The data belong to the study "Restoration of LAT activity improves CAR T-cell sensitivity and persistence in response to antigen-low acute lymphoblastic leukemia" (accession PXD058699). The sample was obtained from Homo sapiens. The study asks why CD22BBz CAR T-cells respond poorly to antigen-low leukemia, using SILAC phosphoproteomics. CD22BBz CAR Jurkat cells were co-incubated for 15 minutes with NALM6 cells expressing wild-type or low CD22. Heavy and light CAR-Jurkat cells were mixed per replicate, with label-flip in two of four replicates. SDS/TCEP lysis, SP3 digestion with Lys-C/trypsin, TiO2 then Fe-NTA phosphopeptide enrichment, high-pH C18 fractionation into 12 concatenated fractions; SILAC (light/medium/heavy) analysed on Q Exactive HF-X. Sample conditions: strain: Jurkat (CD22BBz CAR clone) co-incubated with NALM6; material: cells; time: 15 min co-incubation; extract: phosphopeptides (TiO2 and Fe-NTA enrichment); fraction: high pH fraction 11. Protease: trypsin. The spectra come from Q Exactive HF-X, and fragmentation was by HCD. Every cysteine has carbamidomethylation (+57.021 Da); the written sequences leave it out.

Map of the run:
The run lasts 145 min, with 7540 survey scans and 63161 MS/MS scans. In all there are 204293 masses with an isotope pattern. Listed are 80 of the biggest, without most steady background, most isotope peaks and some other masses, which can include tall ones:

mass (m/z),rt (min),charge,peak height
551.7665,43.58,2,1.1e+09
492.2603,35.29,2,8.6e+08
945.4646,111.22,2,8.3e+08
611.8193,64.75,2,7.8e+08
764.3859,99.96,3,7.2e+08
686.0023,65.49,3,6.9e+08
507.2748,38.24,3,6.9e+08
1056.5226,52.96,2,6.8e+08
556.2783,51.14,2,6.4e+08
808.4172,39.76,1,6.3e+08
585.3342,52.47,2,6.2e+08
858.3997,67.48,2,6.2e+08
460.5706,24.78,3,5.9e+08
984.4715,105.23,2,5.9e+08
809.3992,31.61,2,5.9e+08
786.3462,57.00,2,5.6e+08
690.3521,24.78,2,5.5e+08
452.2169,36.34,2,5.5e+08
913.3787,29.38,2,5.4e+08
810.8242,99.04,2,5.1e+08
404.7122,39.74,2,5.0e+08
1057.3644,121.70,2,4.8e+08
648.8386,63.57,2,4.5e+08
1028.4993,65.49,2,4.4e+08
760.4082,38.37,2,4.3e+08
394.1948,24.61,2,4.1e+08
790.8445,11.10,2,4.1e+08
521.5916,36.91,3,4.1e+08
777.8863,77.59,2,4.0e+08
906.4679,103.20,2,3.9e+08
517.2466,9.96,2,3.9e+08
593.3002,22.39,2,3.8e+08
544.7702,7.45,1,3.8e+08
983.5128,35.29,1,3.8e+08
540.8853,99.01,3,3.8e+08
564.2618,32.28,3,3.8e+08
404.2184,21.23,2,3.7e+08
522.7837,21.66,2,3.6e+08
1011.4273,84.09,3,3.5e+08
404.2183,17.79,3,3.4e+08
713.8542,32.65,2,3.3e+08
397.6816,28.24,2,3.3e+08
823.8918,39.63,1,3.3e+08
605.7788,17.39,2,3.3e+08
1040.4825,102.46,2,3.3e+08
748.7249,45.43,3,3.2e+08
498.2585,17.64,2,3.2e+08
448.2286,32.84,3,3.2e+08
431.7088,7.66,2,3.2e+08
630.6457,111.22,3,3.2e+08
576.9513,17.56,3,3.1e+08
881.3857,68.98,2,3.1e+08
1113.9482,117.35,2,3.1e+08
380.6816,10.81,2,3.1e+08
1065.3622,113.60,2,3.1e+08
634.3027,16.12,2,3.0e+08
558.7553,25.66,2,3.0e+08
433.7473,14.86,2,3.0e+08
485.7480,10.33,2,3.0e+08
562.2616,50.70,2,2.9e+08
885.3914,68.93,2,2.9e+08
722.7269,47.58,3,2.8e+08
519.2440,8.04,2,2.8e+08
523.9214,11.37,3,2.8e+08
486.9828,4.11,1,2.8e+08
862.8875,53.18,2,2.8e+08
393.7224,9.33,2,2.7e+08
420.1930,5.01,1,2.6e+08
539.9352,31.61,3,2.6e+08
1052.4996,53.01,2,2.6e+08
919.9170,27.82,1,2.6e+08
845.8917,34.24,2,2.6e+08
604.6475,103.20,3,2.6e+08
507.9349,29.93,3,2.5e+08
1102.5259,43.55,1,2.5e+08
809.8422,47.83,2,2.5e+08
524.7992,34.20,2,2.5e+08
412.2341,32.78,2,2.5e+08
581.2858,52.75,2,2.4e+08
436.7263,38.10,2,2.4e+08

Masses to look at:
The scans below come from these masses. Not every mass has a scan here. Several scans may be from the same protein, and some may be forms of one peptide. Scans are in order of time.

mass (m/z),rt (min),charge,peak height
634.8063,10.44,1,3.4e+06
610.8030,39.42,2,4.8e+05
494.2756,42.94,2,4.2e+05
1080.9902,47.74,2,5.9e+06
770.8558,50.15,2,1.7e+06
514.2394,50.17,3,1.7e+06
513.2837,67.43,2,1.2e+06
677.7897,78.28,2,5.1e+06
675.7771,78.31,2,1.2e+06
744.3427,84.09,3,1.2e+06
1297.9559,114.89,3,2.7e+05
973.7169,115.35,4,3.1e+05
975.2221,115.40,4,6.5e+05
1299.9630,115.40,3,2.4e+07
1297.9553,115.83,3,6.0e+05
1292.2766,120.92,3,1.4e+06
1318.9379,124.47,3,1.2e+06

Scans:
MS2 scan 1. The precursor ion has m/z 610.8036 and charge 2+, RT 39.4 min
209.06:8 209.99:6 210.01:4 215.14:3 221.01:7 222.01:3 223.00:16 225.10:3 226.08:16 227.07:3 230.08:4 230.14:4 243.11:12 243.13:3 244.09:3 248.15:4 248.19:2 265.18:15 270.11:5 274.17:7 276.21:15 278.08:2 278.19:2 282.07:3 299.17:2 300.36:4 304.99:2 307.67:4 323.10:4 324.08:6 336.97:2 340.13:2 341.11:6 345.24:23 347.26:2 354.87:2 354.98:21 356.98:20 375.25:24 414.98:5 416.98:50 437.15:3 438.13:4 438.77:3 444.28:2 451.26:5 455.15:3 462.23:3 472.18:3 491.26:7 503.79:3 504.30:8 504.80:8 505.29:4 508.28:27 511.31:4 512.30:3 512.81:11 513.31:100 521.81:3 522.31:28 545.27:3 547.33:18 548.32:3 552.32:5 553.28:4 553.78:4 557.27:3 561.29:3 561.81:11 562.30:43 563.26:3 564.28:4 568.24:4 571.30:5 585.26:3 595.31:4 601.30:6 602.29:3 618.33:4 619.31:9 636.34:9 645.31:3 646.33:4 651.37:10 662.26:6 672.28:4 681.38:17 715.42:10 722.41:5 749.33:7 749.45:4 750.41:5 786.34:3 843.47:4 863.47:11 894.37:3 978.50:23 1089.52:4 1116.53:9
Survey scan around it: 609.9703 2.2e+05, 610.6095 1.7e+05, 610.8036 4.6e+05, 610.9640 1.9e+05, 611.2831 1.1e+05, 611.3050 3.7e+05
Proposed sequence: NQDNLQGWNK(+4)
How sure: 0.99
From: UMP-CMP kinase (CMPK1, P30085)
Assigned peaks: 265.18: y(2); 451.26: y(3); 508.28: y(4); 636.34: y(5); 863.47: y(7); 978.50: y(8); 553.78: y(9)++; 243.11: b(2); 472.18: b(4); 585.26: b(5); 248.15: y(2)-NH3; 491.26: y(4)-NH3; 619.31: y(5)-NH3; 1089.52: y(9)-NH3; 545.27: y(9)-NH3++; 225.10: b(2)-H2O; 226.08: b(2)-NH3; 340.13: b(3)-H2O; 341.11: b(3)-NH3; 455.15: b(4)-NH3; 568.24: b(5)-NH3; 557.27: a(5); 602.29: precursor-NH3++; 299.17: LQG internal

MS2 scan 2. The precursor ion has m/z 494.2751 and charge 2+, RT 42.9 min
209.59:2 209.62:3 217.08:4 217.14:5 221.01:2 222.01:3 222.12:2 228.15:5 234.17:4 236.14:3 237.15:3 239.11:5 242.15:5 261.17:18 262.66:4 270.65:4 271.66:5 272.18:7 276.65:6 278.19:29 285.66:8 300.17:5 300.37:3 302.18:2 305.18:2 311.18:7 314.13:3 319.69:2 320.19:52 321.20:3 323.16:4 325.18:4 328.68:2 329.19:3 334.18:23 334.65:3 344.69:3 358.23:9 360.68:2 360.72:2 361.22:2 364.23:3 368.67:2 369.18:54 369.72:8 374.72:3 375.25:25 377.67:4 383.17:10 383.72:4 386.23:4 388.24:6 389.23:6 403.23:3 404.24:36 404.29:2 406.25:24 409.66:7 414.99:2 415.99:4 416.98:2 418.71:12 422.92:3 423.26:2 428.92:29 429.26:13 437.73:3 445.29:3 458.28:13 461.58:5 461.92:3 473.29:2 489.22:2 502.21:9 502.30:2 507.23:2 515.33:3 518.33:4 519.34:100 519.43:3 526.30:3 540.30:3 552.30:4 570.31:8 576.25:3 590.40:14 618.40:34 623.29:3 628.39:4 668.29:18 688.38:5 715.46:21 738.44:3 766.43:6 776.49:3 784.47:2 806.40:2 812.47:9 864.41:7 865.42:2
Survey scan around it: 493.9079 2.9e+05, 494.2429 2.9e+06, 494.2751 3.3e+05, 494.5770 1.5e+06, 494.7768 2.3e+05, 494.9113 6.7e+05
Proposed sequence: LWK(+4)T(ph)PPR(+6)
How sure: 0.99
From: Ankyrin repeat and LEM domain-containing protein 2 (ANKLE2, Q86XL3)
Assigned peaks: 278.19: y(2); 375.25: y(3); 688.38: y(5); 344.69: y(5)++; 437.73: y(6)++; 300.17: b(2); 261.17: y(2)-NH3; 458.28: y(4)-H3PO4; 590.40: y(5)-H3PO4; 776.49: y(6)-H3PO4; 515.33: b(4)-H3PO4; 272.18: a(2); 404.29: a(3)

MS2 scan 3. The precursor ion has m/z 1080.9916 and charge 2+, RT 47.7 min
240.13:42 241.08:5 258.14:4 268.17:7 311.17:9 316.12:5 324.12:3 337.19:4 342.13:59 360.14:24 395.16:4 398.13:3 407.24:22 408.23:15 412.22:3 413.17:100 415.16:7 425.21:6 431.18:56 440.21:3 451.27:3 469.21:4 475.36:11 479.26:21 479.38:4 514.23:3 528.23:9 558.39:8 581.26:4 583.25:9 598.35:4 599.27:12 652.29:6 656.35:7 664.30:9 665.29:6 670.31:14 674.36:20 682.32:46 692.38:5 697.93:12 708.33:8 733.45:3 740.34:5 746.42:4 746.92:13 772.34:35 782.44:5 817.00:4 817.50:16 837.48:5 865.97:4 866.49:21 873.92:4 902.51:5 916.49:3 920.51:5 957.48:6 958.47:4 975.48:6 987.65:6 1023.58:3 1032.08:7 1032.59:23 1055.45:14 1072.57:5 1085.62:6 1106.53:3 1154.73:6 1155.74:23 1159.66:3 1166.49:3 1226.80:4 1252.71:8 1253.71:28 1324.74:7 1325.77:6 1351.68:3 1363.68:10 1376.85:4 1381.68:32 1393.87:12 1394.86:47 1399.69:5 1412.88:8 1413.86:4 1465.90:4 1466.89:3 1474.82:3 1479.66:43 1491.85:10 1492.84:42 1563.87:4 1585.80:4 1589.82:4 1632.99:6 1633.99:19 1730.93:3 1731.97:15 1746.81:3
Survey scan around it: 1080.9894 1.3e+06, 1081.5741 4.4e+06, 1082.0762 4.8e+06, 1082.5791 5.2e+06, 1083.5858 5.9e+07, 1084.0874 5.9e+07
Proposed sequence: GGQGDPAVPAQQPADPST(ph)PER(+6)
How sure: 0.50
Next best: GGQGDPAVPAQQPADPS(ph)TPER(+6) - 0.20
From: Zinc finger protein 185 (ZNF185, O15231), if the peptide is right
Assigned peaks (top candidate): 407.24: y(3); 772.34: y(6); 1055.45: y(9); 1479.66: y(13); 740.34: y(13)++; 1746.81: y(16); 873.92: y(16)++; 415.16: b(5); 583.25: b(7); 682.32: b(8); 1106.53: b(12); 674.36: y(6)-H3PO4; 957.48: y(9)-H3PO4; 1166.49: y(10)-NH3; 1381.68: y(13)-H3PO4; 398.13: b(5)-NH3; 664.30: b(8)-H2O; 665.29: b(8)-NH3; 268.17: PAV internal; 425.21: PAQQ internal

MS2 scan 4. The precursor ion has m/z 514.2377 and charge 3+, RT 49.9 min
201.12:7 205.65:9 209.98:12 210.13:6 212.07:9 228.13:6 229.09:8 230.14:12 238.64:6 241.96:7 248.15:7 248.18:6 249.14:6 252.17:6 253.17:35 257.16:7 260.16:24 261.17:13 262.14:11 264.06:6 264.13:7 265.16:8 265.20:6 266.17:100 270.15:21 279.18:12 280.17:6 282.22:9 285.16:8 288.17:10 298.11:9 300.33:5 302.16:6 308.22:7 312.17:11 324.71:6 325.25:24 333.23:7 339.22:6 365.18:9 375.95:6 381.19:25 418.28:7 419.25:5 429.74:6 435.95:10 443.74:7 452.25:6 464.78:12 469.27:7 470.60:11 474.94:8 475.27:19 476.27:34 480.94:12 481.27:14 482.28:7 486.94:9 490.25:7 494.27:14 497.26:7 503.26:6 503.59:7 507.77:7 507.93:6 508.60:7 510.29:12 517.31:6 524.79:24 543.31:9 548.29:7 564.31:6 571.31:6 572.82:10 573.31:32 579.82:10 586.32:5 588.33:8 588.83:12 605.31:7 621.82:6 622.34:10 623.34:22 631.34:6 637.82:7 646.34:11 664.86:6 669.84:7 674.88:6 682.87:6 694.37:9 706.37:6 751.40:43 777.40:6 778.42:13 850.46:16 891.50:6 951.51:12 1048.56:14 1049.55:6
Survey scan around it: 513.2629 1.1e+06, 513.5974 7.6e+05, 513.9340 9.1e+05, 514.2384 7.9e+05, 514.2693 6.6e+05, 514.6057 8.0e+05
Proposed sequence: NNS(ph)PPTVGAFGHTR(+6)
How sure: 0.99
From: Ankyrin repeat and LEM domain-containing protein 2 (ANKLE2, Q86XL3)
Assigned peaks: 419.25: y(3); 210.13: y(3)++; 476.27: y(4); 238.64: y(4)++; 623.34: y(5); 312.17: y(5)++; 694.37: y(6); 751.40: y(7); 850.46: y(8); 951.51: y(9); 1048.56: y(10); 524.79: y(10)++; 573.31: y(11)++; 229.09: b(2); 265.16: y(2)-NH3; 201.12: y(3)-H2O++; 564.31: y(11)-H2O++; 212.07: b(2)-NH3; 298.11: b(3)-H3PO4; 228.13: VGA internal; 452.25: PPTVG internal

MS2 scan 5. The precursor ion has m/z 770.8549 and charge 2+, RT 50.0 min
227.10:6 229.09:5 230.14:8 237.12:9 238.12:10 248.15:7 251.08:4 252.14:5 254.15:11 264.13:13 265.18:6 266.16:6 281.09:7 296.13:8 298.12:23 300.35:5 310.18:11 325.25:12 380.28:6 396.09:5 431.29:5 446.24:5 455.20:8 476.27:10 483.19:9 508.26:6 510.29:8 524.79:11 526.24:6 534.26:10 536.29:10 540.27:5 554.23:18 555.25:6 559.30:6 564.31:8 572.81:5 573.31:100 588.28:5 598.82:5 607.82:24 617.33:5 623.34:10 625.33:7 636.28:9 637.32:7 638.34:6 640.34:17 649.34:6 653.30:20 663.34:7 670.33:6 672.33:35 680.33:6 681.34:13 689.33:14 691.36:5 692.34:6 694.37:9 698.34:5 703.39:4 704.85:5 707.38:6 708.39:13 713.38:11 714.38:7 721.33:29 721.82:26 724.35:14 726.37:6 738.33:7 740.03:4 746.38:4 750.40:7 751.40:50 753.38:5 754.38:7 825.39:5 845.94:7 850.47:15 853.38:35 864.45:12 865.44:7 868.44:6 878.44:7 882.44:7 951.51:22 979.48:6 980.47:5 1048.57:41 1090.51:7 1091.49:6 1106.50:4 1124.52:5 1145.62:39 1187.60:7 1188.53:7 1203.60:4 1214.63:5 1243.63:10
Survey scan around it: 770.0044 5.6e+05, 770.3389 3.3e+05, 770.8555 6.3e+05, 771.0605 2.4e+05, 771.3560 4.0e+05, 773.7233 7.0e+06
The same neutral mass as scan 4, in a different charge state and at about the same time. Shared peaks include that scan's y(5), y(6), y(7), y(8), y(9), y(10), y(10)++ and y(11)++.
Proposed sequence: NNS(ph)PPTVGAFGHTR(+6)
How sure: 0.99
From: Ankyrin repeat and LEM domain-containing protein 2 (ANKLE2, Q86XL3)
Assigned peaks: 476.27: y(4); 623.34: y(5); 694.37: y(6); 751.40: y(7); 850.47: y(8); 951.51: y(9); 1048.57: y(10); 524.79: y(10)++; 1145.62: y(11); 573.31: y(11)++; 229.09: b(2); 396.09: b(3); 564.31: y(11)-H2O++; 1214.63: y(12)-H3PO4; 607.82: y(12)-H3PO4++; 298.12: b(3)-H3PO4; 692.34: b(7)-H3PO4

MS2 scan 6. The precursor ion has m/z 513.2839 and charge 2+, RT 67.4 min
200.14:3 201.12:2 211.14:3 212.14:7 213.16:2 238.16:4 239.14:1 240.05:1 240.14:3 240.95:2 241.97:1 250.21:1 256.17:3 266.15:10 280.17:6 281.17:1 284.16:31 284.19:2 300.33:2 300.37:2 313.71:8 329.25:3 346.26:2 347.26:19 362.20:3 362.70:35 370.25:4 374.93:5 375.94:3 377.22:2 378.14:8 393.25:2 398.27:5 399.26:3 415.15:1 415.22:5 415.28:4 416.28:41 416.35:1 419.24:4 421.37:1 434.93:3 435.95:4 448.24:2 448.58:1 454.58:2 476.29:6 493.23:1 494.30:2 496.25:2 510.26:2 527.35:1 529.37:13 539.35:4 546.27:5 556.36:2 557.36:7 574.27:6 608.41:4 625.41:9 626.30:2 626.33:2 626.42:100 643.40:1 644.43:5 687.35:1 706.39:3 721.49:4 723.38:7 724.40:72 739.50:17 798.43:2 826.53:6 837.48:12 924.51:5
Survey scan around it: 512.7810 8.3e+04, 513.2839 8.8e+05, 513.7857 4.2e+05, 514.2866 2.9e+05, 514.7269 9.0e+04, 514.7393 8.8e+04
Proposed sequence: TSLPLS(ph)PVK(+4)
How sure: 0.99
From: Ankyrin repeat and LEM domain-containing protein 2 (ANKLE2, Q86XL3)
Assigned peaks: 250.21: y(2); 347.26: y(3); 724.40: y(6); 362.70: y(6)++; 837.48: y(7); 419.24: y(7)++; 924.51: y(8); 329.25: y(3)-H2O; 416.28: y(4)-H3PO4; 496.25: y(4)-H2O; 529.37: y(5)-H3PO4; 626.42: y(6)-H3PO4; 706.39: y(6)-H2O; 313.71: y(6)-H3PO4++; 739.50: y(7)-H3PO4; 370.25: y(7)-H3PO4++; 826.53: y(8)-H3PO4; 284.16: b(3)-H2O; 494.30: b(5)-H2O; 201.12: SL internal; 211.14: LP internal; 378.14: PLS(ph) internal; 574.27: PLS(ph)PV internal

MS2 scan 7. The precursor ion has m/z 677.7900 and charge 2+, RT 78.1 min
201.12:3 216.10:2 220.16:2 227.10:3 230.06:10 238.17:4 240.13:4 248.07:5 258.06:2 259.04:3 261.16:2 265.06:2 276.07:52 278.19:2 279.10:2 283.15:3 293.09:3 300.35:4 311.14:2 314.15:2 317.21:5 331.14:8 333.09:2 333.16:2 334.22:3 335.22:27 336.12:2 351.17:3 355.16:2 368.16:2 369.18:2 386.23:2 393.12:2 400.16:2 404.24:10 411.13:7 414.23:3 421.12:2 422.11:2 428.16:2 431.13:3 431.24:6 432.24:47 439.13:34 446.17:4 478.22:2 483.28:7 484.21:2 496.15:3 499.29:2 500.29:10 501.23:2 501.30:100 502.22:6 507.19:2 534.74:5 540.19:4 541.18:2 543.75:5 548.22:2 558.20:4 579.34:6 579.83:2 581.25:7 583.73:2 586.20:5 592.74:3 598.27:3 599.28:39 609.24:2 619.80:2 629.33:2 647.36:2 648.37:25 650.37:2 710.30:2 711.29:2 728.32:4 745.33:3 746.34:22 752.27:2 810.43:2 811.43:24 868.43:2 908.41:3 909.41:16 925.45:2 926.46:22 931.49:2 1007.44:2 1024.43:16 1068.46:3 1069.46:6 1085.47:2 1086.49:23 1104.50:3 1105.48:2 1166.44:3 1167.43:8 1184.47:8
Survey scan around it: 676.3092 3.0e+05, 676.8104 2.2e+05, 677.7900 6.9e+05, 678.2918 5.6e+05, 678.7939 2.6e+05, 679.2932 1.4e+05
Proposed sequence: GICDYFPS(ph)PSK(+4)
How sure: 0.98
From: Ankyrin repeat and LEM domain-containing protein 2 (ANKLE2, Q86XL3)
Assigned peaks: 238.17: y(2); 335.22: y(3); 502.22: y(4); 599.28: y(5); 746.34: y(6); 909.41: y(7); 1024.43: y(8); 1184.47: y(9); 592.74: y(9)++; 331.14: b(3); 446.17: b(4); 609.24: b(5); 220.16: y(2)-H2O; 317.21: y(3)-H2O; 404.24: y(4)-H3PO4; 501.30: y(5)-H3PO4; 648.37: y(6)-H3PO4; 811.43: y(7)-H3PO4; 926.46: y(8)-H3PO4; 1086.49: y(9)-H3PO4; 1166.44: y(9)-H2O; 1167.43: y(9)-NH3; 543.75: y(9)-H3PO4++; 583.73: y(9)-H2O++; 428.16: b(4)-H2O; 248.07: CD-CO internal; 265.06: PS(ph) internal; 276.07: CD internal; 279.10: DY internal; 283.15: YF-CO internal; 311.14: YF internal; 439.13: CDY internal; 586.20: CDYF internal

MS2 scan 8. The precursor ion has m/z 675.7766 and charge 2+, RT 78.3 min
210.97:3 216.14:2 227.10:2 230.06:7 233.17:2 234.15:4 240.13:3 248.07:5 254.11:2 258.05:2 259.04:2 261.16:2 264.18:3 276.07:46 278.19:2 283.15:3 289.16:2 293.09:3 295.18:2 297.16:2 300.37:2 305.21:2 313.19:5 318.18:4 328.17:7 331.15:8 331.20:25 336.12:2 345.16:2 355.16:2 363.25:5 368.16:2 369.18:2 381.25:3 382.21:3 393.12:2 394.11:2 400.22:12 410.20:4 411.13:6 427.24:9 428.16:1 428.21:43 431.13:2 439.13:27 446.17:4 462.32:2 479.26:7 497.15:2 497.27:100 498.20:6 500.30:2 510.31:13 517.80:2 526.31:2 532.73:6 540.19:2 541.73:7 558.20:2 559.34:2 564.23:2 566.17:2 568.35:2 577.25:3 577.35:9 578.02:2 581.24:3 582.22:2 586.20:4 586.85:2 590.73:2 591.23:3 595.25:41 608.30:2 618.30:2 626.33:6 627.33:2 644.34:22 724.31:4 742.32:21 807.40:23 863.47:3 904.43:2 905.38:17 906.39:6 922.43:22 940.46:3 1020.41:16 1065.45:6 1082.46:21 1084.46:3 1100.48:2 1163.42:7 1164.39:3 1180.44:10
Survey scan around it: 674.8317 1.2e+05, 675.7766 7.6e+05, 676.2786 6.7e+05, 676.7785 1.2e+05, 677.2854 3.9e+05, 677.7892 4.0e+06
Relative to scan 7, the neutral mass is about 4.03 Da lighter. The peaks in common include scan 7's b(3) and b(4). Shifted by that mass: that scan's y(2) to 234.15, y(3) to 331.20, y(4) to 498.20, y(5) to 595.25, y(6) to 742.32.
Proposed sequence: GICDYFPS(ph)PSK
How sure: 0.98
From: Ankyrin repeat and LEM domain-containing protein 2 (ANKLE2, Q86XL3)
Assigned peaks: 234.15: y(2); 331.20: y(3); 498.20: y(4); 595.25: y(5); 742.32: y(6); 905.38: y(7); 1020.41: y(8); 1180.44: y(9); 590.73: y(9)++; 331.15: b(3); 446.17: b(4); 216.14: y(2)-H2O; 313.19: y(3)-H2O; 400.22: y(4)-H3PO4; 497.27: y(5)-H3PO4; 644.34: y(6)-H3PO4; 724.31: y(6)-H2O; 807.40: y(7)-H3PO4; 922.43: y(8)-H3PO4; 1082.46: y(9)-H3PO4; 1163.42: y(9)-NH3; 541.73: y(9)-H3PO4++; 582.22: y(9)-NH3++; 428.16: b(4)-H2O; 591.23: b(5)-H2O; 248.07: CD-CO internal; 276.07: CD internal; 439.13: CDY internal; 586.20: CDYF internal

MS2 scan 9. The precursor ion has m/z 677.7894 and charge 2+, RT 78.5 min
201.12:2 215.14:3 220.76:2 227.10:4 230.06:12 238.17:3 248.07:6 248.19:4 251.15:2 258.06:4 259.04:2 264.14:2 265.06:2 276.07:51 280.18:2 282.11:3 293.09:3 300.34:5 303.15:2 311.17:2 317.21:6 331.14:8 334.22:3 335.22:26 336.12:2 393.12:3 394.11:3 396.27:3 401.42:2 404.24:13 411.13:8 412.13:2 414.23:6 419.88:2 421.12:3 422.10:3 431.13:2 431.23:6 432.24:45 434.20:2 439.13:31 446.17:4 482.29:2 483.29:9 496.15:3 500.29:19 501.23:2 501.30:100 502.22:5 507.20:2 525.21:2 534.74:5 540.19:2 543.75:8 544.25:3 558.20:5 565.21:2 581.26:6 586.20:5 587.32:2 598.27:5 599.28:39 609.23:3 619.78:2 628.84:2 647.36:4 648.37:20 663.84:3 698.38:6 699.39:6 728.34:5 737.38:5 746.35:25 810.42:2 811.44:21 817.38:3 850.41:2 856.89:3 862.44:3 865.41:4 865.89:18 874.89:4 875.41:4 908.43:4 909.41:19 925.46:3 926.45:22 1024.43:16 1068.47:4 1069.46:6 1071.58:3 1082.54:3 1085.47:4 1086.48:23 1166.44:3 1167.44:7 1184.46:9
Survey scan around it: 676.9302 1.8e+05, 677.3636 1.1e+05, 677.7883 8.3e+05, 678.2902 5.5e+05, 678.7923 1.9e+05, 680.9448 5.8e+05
The same precursor as scan 7 and at about the same time. Recurring here: that scan's y(2), y(3), y(4), y(5), y(6), y(7), y(8) and y(9).
Proposed sequence: GICDYFPS(ph)PSK(+4)
How sure: 0.98
From: Ankyrin repeat and LEM domain-containing protein 2 (ANKLE2, Q86XL3)
Assigned peaks: 238.17: y(2); 335.22: y(3); 502.22: y(4); 599.28: y(5); 746.35: y(6); 909.41: y(7); 1024.43: y(8); 1184.46: y(9); 331.14: b(3); 446.17: b(4); 609.23: b(5); 317.21: y(3)-H2O; 404.24: y(4)-H3PO4; 501.30: y(5)-H3PO4; 581.26: y(5)-H2O; 251.15: y(5)-H3PO4++; 648.37: y(6)-H3PO4; 728.34: y(6)-H2O; 811.44: y(7)-H3PO4; 926.45: y(8)-H3PO4; 1086.48: y(9)-H3PO4; 1167.44: y(9)-NH3; 543.75: y(9)-H3PO4++; 303.15: a(3); 248.07: CD-CO internal; 265.06: PS(ph) internal; 276.07: CD internal; 439.13: CDY internal; 586.20: CDYF internal

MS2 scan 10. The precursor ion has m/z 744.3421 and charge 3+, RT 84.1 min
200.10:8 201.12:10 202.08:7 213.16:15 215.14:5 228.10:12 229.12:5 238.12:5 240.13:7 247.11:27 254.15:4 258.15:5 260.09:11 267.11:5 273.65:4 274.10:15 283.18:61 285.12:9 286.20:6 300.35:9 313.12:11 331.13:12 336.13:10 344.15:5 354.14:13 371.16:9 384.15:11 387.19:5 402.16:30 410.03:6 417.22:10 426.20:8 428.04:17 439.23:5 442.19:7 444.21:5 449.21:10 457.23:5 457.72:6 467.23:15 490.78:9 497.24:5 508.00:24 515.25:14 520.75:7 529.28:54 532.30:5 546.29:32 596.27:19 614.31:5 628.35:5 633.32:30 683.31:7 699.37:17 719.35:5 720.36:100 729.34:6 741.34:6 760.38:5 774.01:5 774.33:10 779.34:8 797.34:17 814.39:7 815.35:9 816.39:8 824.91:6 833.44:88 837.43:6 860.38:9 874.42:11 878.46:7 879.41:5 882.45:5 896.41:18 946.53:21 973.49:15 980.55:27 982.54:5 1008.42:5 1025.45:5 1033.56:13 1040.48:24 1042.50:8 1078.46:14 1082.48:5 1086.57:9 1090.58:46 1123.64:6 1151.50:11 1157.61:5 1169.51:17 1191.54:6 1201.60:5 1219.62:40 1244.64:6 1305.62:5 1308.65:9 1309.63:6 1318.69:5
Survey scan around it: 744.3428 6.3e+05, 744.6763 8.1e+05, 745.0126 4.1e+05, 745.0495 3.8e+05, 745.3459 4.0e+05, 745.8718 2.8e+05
Proposed sequence: SS(ph)AGSLESNVEGSIISSPHMR(+6)
How sure: 0.45
Next best: S(ph)SAGSLESNVEGSIISSPHMR(+6) - 0.45; SSAGS(ph)LESNVEGSIISSPHMR(+6) - 0.10
From: Isoform 3 of IQ motif and SEC7 domain-containing protein 1 (IQSEC1, Q6DN90-3)
Assigned peaks (top candidate): 546.29: y(4); 273.65: y(4)++; 633.32: y(5); 720.36: y(6); 833.44: y(7); 417.22: y(7)++; 946.53: y(8); 1033.56: y(9); 1090.58: y(10); 1219.62: y(11); 1318.69: y(12); 760.38: y(14)++; 824.91: y(15)++; 1201.60: y(11)-H2O; 228.10: b(3)-H3PO4; 285.12: b(4)-H3PO4; 815.35: b(9)-H3PO4; 240.13: GSL-H2O internal; 258.15: GSL internal; 274.10: EGS internal; 313.12: ESN-H2O internal; 331.13: ESN internal; 387.19: GSLE internal; 444.21: LESN internal

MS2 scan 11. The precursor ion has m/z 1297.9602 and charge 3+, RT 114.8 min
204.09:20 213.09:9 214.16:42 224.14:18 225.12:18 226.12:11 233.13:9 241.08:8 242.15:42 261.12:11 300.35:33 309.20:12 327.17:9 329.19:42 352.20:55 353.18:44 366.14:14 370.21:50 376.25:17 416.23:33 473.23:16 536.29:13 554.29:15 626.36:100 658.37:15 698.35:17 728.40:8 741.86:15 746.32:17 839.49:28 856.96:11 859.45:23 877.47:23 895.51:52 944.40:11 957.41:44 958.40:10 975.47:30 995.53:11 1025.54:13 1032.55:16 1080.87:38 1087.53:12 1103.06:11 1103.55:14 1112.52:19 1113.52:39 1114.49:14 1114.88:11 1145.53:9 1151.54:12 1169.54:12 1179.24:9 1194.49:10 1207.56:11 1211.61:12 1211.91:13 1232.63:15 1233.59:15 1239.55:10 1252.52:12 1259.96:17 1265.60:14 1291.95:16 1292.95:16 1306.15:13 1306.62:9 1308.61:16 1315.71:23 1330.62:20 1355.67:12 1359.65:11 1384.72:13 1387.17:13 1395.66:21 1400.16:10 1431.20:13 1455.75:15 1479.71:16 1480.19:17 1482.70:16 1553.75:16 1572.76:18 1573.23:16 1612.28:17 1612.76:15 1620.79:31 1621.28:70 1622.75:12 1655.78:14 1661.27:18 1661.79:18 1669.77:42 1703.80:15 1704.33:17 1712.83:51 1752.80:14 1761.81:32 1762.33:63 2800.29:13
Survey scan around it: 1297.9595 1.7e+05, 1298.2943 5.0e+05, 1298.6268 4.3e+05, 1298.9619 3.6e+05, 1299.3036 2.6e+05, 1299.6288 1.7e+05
Proposed sequence: QIQPSPPWSYDQSYQYLGSIAS(ph)PSVHPATPISPGR
How sure: 0.70
Next best: QIQPSPPWSYDQSYQYLGSIASPSVHPAT(ph)PISPGR - 0.10; QIQPSPPWSYDQSYQYLGSIASPS(ph)VHPATPISPGR - 0.05
From: Runt-related transcription factor 1 (RUNX1, Q01196)
Assigned peaks (top candidate): 329.19: y(3); 416.23: y(4); 626.36: y(6); 895.51: y(9); 1032.55: y(10); 1315.71: y(13); 658.37: y(13)++; 1482.70: y(14); 741.86: y(14)++; 1553.75: y(15); 1479.71: y(27)++; 1572.76: y(28)++; 1621.28: y(29)++; 1669.77: y(30)++; 1761.81: y(32)++; 242.15: b(2); 370.21: b(3); 554.29: b(5); 877.47: y(9)-H2O; 1384.72: y(14)-H3PO4; 1455.75: y(15)-H3PO4; 728.40: y(15)-H3PO4++; 856.96: y(18)-H3PO4++; 1387.17: y(26)-H3PO4++; 1612.76: y(29)-NH3++; 1620.79: y(30)-H3PO4++; 1661.27: y(30)-NH3++; 1712.83: y(32)-H3PO4++; 1752.80: y(32)-H2O++; 224.14: b(2)-H2O; 225.12: b(2)-NH3; 352.20: b(3)-H2O; 353.18: b(3)-NH3; 536.29: b(5)-H2O; 214.16: a(2); 1291.95: precursor-H2O+++; 226.12: QP internal; 746.32: PPWSYD internal

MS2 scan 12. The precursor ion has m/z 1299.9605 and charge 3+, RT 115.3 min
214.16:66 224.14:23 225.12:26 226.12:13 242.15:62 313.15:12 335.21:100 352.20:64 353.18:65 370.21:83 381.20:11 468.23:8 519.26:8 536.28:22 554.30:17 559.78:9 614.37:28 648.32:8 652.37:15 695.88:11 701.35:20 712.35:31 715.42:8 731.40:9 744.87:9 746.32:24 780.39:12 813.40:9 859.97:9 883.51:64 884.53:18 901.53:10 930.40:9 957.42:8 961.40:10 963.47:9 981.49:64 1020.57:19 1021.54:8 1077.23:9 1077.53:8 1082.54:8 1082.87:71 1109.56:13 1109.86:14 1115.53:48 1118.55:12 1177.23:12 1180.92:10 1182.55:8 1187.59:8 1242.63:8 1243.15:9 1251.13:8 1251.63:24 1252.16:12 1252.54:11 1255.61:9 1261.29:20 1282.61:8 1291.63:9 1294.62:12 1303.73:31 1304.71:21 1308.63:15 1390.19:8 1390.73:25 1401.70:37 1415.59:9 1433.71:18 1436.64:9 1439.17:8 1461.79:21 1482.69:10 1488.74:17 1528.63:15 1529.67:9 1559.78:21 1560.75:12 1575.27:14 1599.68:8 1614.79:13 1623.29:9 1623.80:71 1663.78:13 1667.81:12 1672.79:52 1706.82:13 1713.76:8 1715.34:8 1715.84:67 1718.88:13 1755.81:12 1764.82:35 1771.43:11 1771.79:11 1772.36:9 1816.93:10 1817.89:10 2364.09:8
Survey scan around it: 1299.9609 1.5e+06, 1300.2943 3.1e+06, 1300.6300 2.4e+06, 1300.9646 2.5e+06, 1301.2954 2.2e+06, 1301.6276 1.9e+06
Proposed sequence: QIQPSPPWSYDQSYQYLGSIASPSVHPATPIS(ph)PGR(+6)
How sure: 0.90
From: Runt-related transcription factor 1 (RUNX1, Q01196)
Assigned peaks: 335.21: y(3); 712.35: y(6); 813.40: y(7); 981.49: y(9); 1118.55: y(10); 559.78: y(10)++; 1401.70: y(13); 701.35: y(13)++; 1488.74: y(14); 744.87: y(14)++; 1559.78: y(15); 780.39: y(15)++; 1816.93: y(18); 1439.17: y(26)++; 1482.69: y(27)++; 1672.79: y(30)++; 1764.82: y(32)++; 242.15: b(2); 370.21: b(3); 554.30: b(5); 614.37: y(6)-H3PO4; 715.42: y(7)-H3PO4; 883.51: y(9)-H3PO4; 963.47: y(9)-H2O; 1020.57: y(10)-H3PO4; 1303.73: y(13)-H3PO4; 652.37: y(13)-H3PO4++; 695.88: y(14)-H3PO4++; 1461.79: y(15)-H3PO4; 731.40: y(15)-H3PO4++; 859.97: y(18)-H3PO4++; 1291.63: y(24)-NH3++; 1390.19: y(26)-H3PO4++; 1433.71: y(27)-H3PO4++; 1575.27: y(29)-H3PO4++; 1623.80: y(30)-H3PO4++; 1663.78: y(30)-H2O++; 1715.84: y(32)-H3PO4++; 1755.81: y(32)-H2O++; 224.14: b(2)-H2O; 225.12: b(2)-NH3; 352.20: b(3)-H2O; 353.18: b(3)-NH3; 536.28: b(5)-H2O; 214.16: a(2); 226.12: QP internal; 313.15: QPS internal; 381.20: PPW internal; 468.23: SPPW internal; 746.32: PPWSYD internal

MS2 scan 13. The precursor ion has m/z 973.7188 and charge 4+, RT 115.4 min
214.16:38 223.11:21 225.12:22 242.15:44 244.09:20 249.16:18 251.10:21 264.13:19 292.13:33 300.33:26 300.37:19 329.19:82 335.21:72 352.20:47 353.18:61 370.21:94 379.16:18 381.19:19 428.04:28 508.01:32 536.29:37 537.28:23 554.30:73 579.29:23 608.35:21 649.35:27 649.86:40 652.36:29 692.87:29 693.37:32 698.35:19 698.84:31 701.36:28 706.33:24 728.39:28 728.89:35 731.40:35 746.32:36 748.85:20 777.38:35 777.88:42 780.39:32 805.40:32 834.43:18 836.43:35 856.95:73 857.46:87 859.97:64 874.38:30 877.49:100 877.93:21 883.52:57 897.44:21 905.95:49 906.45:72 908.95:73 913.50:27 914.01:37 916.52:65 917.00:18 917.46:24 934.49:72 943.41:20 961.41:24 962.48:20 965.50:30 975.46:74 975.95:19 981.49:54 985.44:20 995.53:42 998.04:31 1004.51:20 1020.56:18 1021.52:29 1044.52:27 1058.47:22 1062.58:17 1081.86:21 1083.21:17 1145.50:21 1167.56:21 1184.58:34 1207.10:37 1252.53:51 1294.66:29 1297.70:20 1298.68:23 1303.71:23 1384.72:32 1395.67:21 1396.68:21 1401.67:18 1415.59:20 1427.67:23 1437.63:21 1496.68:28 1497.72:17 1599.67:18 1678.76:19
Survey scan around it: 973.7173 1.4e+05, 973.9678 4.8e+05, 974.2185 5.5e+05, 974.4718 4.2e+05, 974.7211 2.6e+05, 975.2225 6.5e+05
Compared with scan 12, this peptide measures about 6.01 Da lighter. Shared peaks include that scan's b(2), b(3) and b(5). Moved by the same mass, divided by the ion's charge: that scan's y(3) to 329.19, y(6) to 706.33, y(9) to 975.46, y(13) to 1395.67, y(13)++ to 698.35.
Proposed sequence: QIQPSPPWSYDQSYQYLGSIASPSVHPATPIS(ph)PGR
How sure: 0.90
From: Runt-related transcription factor 1 (RUNX1, Q01196)
Assigned peaks: 329.19: y(3); 706.33: y(6); 975.46: y(9); 1395.67: y(13); 698.35: y(13)++; 777.38: y(15)++; 905.95: y(18)++; 962.48: y(19)++; 242.15: b(2); 370.21: b(3); 554.30: b(5); 934.49: b(8); 1021.52: b(9); 1184.58: b(10); 1427.67: b(12); 608.35: y(6)-H3PO4; 877.49: y(9)-H3PO4; 1297.70: y(13)-H3PO4; 649.35: y(13)-H3PO4++; 1384.72: y(14)-H3PO4; 692.87: y(14)-H3PO4++; 728.39: y(15)-H3PO4++; 856.95: y(18)-H3PO4++; 897.44: y(18)-NH3++; 913.50: y(19)-H3PO4++; 225.12: b(2)-NH3; 352.20: b(3)-H2O; 353.18: b(3)-NH3; 536.29: b(5)-H2O; 917.46: b(8)-NH3; 1167.56: b(10)-NH3; 1496.68: b(13)-H2O; 214.16: a(2); 379.16: QSY internal; 381.19: PPW internal; 746.32: PPWSYD internal; 649.86: y(13)-H3PO4++ isotope; 693.37: y(14)-H3PO4++ isotope; 728.89: y(15)-H3PO4++ isotope; 777.88: y(15)++ isotope; 857.46: y(18)-H3PO4++ isotope; 906.45: y(18)++ isotope; 914.01: y(19)-H3PO4++ isotope; 1396.68: y(13) isotope

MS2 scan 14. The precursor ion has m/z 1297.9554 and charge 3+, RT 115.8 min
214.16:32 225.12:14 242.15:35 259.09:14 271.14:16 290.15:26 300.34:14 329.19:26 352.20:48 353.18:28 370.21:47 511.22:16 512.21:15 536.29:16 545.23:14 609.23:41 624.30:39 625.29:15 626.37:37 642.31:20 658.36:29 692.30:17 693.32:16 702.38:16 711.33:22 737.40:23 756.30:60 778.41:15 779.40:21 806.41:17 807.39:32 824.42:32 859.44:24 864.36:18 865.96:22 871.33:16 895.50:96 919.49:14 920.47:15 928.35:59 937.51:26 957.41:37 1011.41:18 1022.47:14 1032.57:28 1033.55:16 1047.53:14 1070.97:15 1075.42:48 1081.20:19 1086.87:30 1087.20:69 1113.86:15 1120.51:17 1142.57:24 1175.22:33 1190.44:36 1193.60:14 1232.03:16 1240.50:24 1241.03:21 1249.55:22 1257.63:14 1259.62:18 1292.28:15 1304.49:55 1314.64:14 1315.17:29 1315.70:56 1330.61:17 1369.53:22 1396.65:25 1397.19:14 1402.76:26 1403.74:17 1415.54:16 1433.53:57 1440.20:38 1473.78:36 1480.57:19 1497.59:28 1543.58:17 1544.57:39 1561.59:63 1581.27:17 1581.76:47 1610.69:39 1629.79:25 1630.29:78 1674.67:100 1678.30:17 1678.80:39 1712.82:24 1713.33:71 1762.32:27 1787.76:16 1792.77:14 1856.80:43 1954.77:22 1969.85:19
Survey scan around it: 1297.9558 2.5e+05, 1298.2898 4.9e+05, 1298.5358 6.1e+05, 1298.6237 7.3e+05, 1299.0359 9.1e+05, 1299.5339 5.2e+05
The same neutral mass as scan 13, at another charge and at about the same time. A modification may sit on another residue here, which would move the fragments between the two sites. The peaks in common include scan 13's b(2), b(3) and y(3).
Proposed sequence: QIQPS(ph)PPWSYDQSYQYLGSIASPSVHPATPISPGR
How sure: 0.85
From: Runt-related transcription factor 1 (RUNX1, Q01196)
Assigned peaks: 329.19: y(3); 626.37: y(6); 895.50: y(9); 1032.57: y(10); 1315.70: y(13); 658.36: y(13)++; 1402.76: y(14); 1473.78: y(15); 737.40: y(15)++; 865.96: y(18)++; 1314.64: y(25)++; 1581.27: y(29)++; 1629.79: y(30)++; 242.15: b(2); 370.21: b(3); 1712.82: y(32)-H3PO4++; 225.12: b(2)-NH3; 352.20: b(3)-H2O; 353.18: b(3)-NH3; 536.29: b(5)-H3PO4; 214.16: a(2); 1292.28: precursor-NH3+++; 1581.76: y(29)++ isotope; 1630.29: y(30)++ isotope; 1713.33: y(32)-H3PO4++ isotope

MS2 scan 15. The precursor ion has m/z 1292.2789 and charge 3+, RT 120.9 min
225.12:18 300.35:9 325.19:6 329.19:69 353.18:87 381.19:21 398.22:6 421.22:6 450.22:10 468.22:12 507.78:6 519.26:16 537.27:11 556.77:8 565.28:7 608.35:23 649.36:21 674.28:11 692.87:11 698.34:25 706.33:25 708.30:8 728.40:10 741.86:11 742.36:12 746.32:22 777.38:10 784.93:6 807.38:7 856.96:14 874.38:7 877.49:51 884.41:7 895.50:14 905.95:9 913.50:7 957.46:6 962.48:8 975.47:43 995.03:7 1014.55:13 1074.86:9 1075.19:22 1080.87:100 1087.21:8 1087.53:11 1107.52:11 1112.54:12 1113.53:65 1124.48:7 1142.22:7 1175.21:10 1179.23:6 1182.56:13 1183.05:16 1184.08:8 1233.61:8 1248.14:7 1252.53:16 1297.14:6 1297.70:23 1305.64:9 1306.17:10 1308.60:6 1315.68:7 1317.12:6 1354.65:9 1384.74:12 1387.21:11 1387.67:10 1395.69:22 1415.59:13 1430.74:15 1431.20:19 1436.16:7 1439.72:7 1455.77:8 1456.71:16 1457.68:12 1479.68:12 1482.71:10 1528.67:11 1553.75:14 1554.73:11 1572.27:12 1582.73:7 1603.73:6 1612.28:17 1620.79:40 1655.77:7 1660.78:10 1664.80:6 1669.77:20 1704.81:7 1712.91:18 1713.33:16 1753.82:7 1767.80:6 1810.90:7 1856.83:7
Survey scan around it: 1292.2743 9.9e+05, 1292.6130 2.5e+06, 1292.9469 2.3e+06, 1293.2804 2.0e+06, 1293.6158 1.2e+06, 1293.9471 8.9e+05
Relative to scan 14, the neutral mass is about 17.03 Da lighter. The peaks in common include scan 14's y(3). Shifted by that mass: that scan's b(2) to 225.12, b(3) to 353.18.
Proposed sequence: (pyro)-QIQPSPPWSYDQSYQYLGSIASPSVHPATPIS(ph)PGR
How sure: 0.99
From: Runt-related transcription factor 1 (RUNX1, Q01196)
Assigned peaks: 329.19: y(3); 706.33: y(6); 807.38: y(7); 975.47: y(9); 1112.54: y(10); 556.77: y(10)++; 1395.69: y(13); 698.34: y(13)++; 1482.71: y(14); 741.86: y(14)++; 1553.75: y(15); 777.38: y(15)++; 1810.90: y(18); 905.95: y(18)++; 962.48: y(19)++; 1297.14: y(24)++; 1354.65: y(25)++; 1436.16: y(26)++; 1479.68: y(27)++; 1669.77: y(30)++; 225.12: b(2); 353.18: b(3); 537.27: b(5); 398.22: y(4)-H3PO4; 608.35: y(6)-H3PO4; 877.49: y(9)-H3PO4; 957.46: y(9)-H2O; 1014.55: y(10)-H3PO4; 507.78: y(10)-H3PO4++; 1297.70: y(13)-H3PO4; 649.36: y(13)-H3PO4++; 1384.74: y(14)-H3PO4; 692.87: y(14)-H3PO4++; 1455.77: y(15)-H3PO4; 728.40: y(15)-H3PO4++; 784.93: y(16)-H3PO4++; 1712.91: y(18)-H3PO4; 856.96: y(18)-H3PO4++; 913.50: y(19)-H3PO4++; 995.03: y(20)-H3PO4++; 1248.14: y(24)-H3PO4++; 1305.64: y(25)-H3PO4++; 1387.21: y(26)-H3PO4++; 1572.27: y(29)-H3PO4++; 1612.28: y(29)-H2O++; 1620.79: y(30)-H3PO4++; 1660.78: y(30)-H2O++; 1704.81: y(31)-NH3++; 519.26: b(5)-H2O; 325.19: a(3); 381.19: PPW internal; 421.22: PSVH internal; 468.22: SPPW internal; 565.28: PSPPW internal; 746.32: PPWSYD internal; 742.36: y(14)++ isotope

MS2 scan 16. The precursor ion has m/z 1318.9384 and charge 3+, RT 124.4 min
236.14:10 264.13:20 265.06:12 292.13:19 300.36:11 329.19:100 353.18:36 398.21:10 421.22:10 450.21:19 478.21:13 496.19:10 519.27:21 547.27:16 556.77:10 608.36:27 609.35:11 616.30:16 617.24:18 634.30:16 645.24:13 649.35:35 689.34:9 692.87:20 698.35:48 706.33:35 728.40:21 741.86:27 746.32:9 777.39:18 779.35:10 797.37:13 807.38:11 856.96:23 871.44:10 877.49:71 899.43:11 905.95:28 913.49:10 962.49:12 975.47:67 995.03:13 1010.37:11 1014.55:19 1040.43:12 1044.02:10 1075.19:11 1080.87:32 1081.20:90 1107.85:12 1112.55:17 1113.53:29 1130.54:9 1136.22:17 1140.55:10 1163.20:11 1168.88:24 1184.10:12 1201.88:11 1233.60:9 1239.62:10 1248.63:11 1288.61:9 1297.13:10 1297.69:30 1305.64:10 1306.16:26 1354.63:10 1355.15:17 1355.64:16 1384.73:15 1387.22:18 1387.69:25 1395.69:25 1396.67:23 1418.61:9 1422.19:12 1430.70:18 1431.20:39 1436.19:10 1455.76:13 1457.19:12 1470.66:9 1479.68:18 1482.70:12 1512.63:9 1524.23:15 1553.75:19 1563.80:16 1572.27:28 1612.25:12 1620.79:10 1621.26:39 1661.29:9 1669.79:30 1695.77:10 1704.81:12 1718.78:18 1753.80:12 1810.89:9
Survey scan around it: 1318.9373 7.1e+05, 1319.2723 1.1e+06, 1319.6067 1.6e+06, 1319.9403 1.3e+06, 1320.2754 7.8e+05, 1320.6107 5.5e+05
Relative to scan 15, this peptide measures about 79.98 Da heavier. Shared peaks include that scan's y(18), y(18)++, y(19)++, y(24)++, y(25)++, y(26)++, y(27)++ and y(30)++. Moved by the same mass: scan 15's b(5) to 617.24.
Proposed sequence: (pyro)-QIQPS(ph)PPWSYDQSYQYLGSIASPSVHPATPIS(ph)PGR
How sure: 0.99
From: Runt-related transcription factor 1 (RUNX1, Q01196)
Assigned peaks: 329.19: y(3); 496.19: y(4); 706.33: y(6); 807.38: y(7); 975.47: y(9); 556.77: y(10)++; 1395.69: y(13); 698.35: y(13)++; 1482.70: y(14); 741.86: y(14)++; 1553.75: y(15); 777.39: y(15)++; 1810.89: y(18); 905.95: y(18)++; 962.49: y(19)++; 1044.02: y(20)++; 1297.13: y(24)++; 1354.63: y(25)++; 1436.19: y(26)++; 1479.68: y(27)++; 1621.26: y(29)++; 1669.79: y(30)++; 353.18: b(3); 617.24: b(5); 398.21: y(4)-H3PO4; 608.36: y(6)-H3PO4; 877.49: y(9)-H3PO4; 1014.55: y(10)-H3PO4; 1297.69: y(13)-H3PO4; 649.35: y(13)-H3PO4++; 689.34: y(13)-H2O++; 1384.73: y(14)-H3PO4; 692.87: y(14)-H3PO4++; 1455.76: y(15)-H3PO4; 728.40: y(15)-H3PO4++; 856.96: y(18)-H3PO4++; 913.49: y(19)-H3PO4++; 995.03: y(20)-H3PO4++; 1184.10: y(23)-H3PO4++; 1288.61: y(24)-NH3++; 1305.64: y(25)-H3PO4++; 1430.70: y(27)-H3PO4++; 1470.66: y(27)-H2O++; 1572.27: y(29)-H3PO4++; 1612.25: y(29)-H2O++; 1620.79: y(30)-H3PO4++; 1661.29: y(30)-NH3++; 616.30: b(6)-H3PO4; 899.43: b(8)-H3PO4; 264.13: YQ-CO internal; 265.06: PS(ph) internal; 292.13: YQ internal; 421.22: PSVH internal; 645.24: PS(ph)PPW internal; 1431.20: y(27)-H3PO4++ isotope

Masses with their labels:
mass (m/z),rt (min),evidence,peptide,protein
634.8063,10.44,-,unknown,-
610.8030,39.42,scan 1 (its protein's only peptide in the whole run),NQDNLQGWNK(+4),CMPK1 (rests on one peptide)
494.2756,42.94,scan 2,LWK(+4)T(ph)PPR(+6),ANKLE2
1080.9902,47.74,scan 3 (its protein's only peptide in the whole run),GGQGDPAVPAQQPADPST(ph)PER(+6) (only a guess),"ZNF185, if the peptide is right (rests on one peptide)"
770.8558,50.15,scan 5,NNS(ph)PPTVGAFGHTR(+6),ANKLE2
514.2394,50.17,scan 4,NNS(ph)PPTVGAFGHTR(+6),ANKLE2
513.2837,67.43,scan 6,TSLPLS(ph)PVK(+4),ANKLE2
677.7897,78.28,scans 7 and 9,GICDYFPS(ph)PSK(+4),ANKLE2
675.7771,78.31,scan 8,GICDYFPS(ph)PSK,ANKLE2
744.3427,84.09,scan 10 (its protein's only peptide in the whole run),SS(ph)AGSLESNVEGSIISSPHMR(+6) (site uncertain),IQSEC1 (rests on one peptide)
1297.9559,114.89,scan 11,QIQPSPPWSYDQSYQYLGSIAS(ph)PSVHPATPISPGR (site uncertain),RUNX1
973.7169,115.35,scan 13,QIQPSPPWSYDQSYQYLGSIASPSVHPATPIS(ph)PGR,RUNX1
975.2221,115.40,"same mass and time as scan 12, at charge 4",QIQPSPPWSYDQSYQYLGSIASPSVHPATPIS(ph)PGR(+6),RUNX1
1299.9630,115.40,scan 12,QIQPSPPWSYDQSYQYLGSIASPSVHPATPIS(ph)PGR(+6),RUNX1
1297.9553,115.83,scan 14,QIQPS(ph)PPWSYDQSYQYLGSIASPSVHPATPISPGR,RUNX1
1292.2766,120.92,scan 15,(pyro)-QIQPSPPWSYDQSYQYLGSIASPSVHPATPIS(ph)PGR,RUNX1
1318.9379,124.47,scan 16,(pyro)-QIQPS(ph)PPWSYDQSYQYLGSIASPSVHPATPIS(ph)PGR,RUNX1

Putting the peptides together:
- Scans 2, 4, 5, 6, 7, 8 and 9: 4 peptides of Ankyrin repeat and LEM domain-containing protein 2 (ANKLE2, Q86XL3). These scans cover residues 252-271, 538-544 and 660-673 of its 938 residues.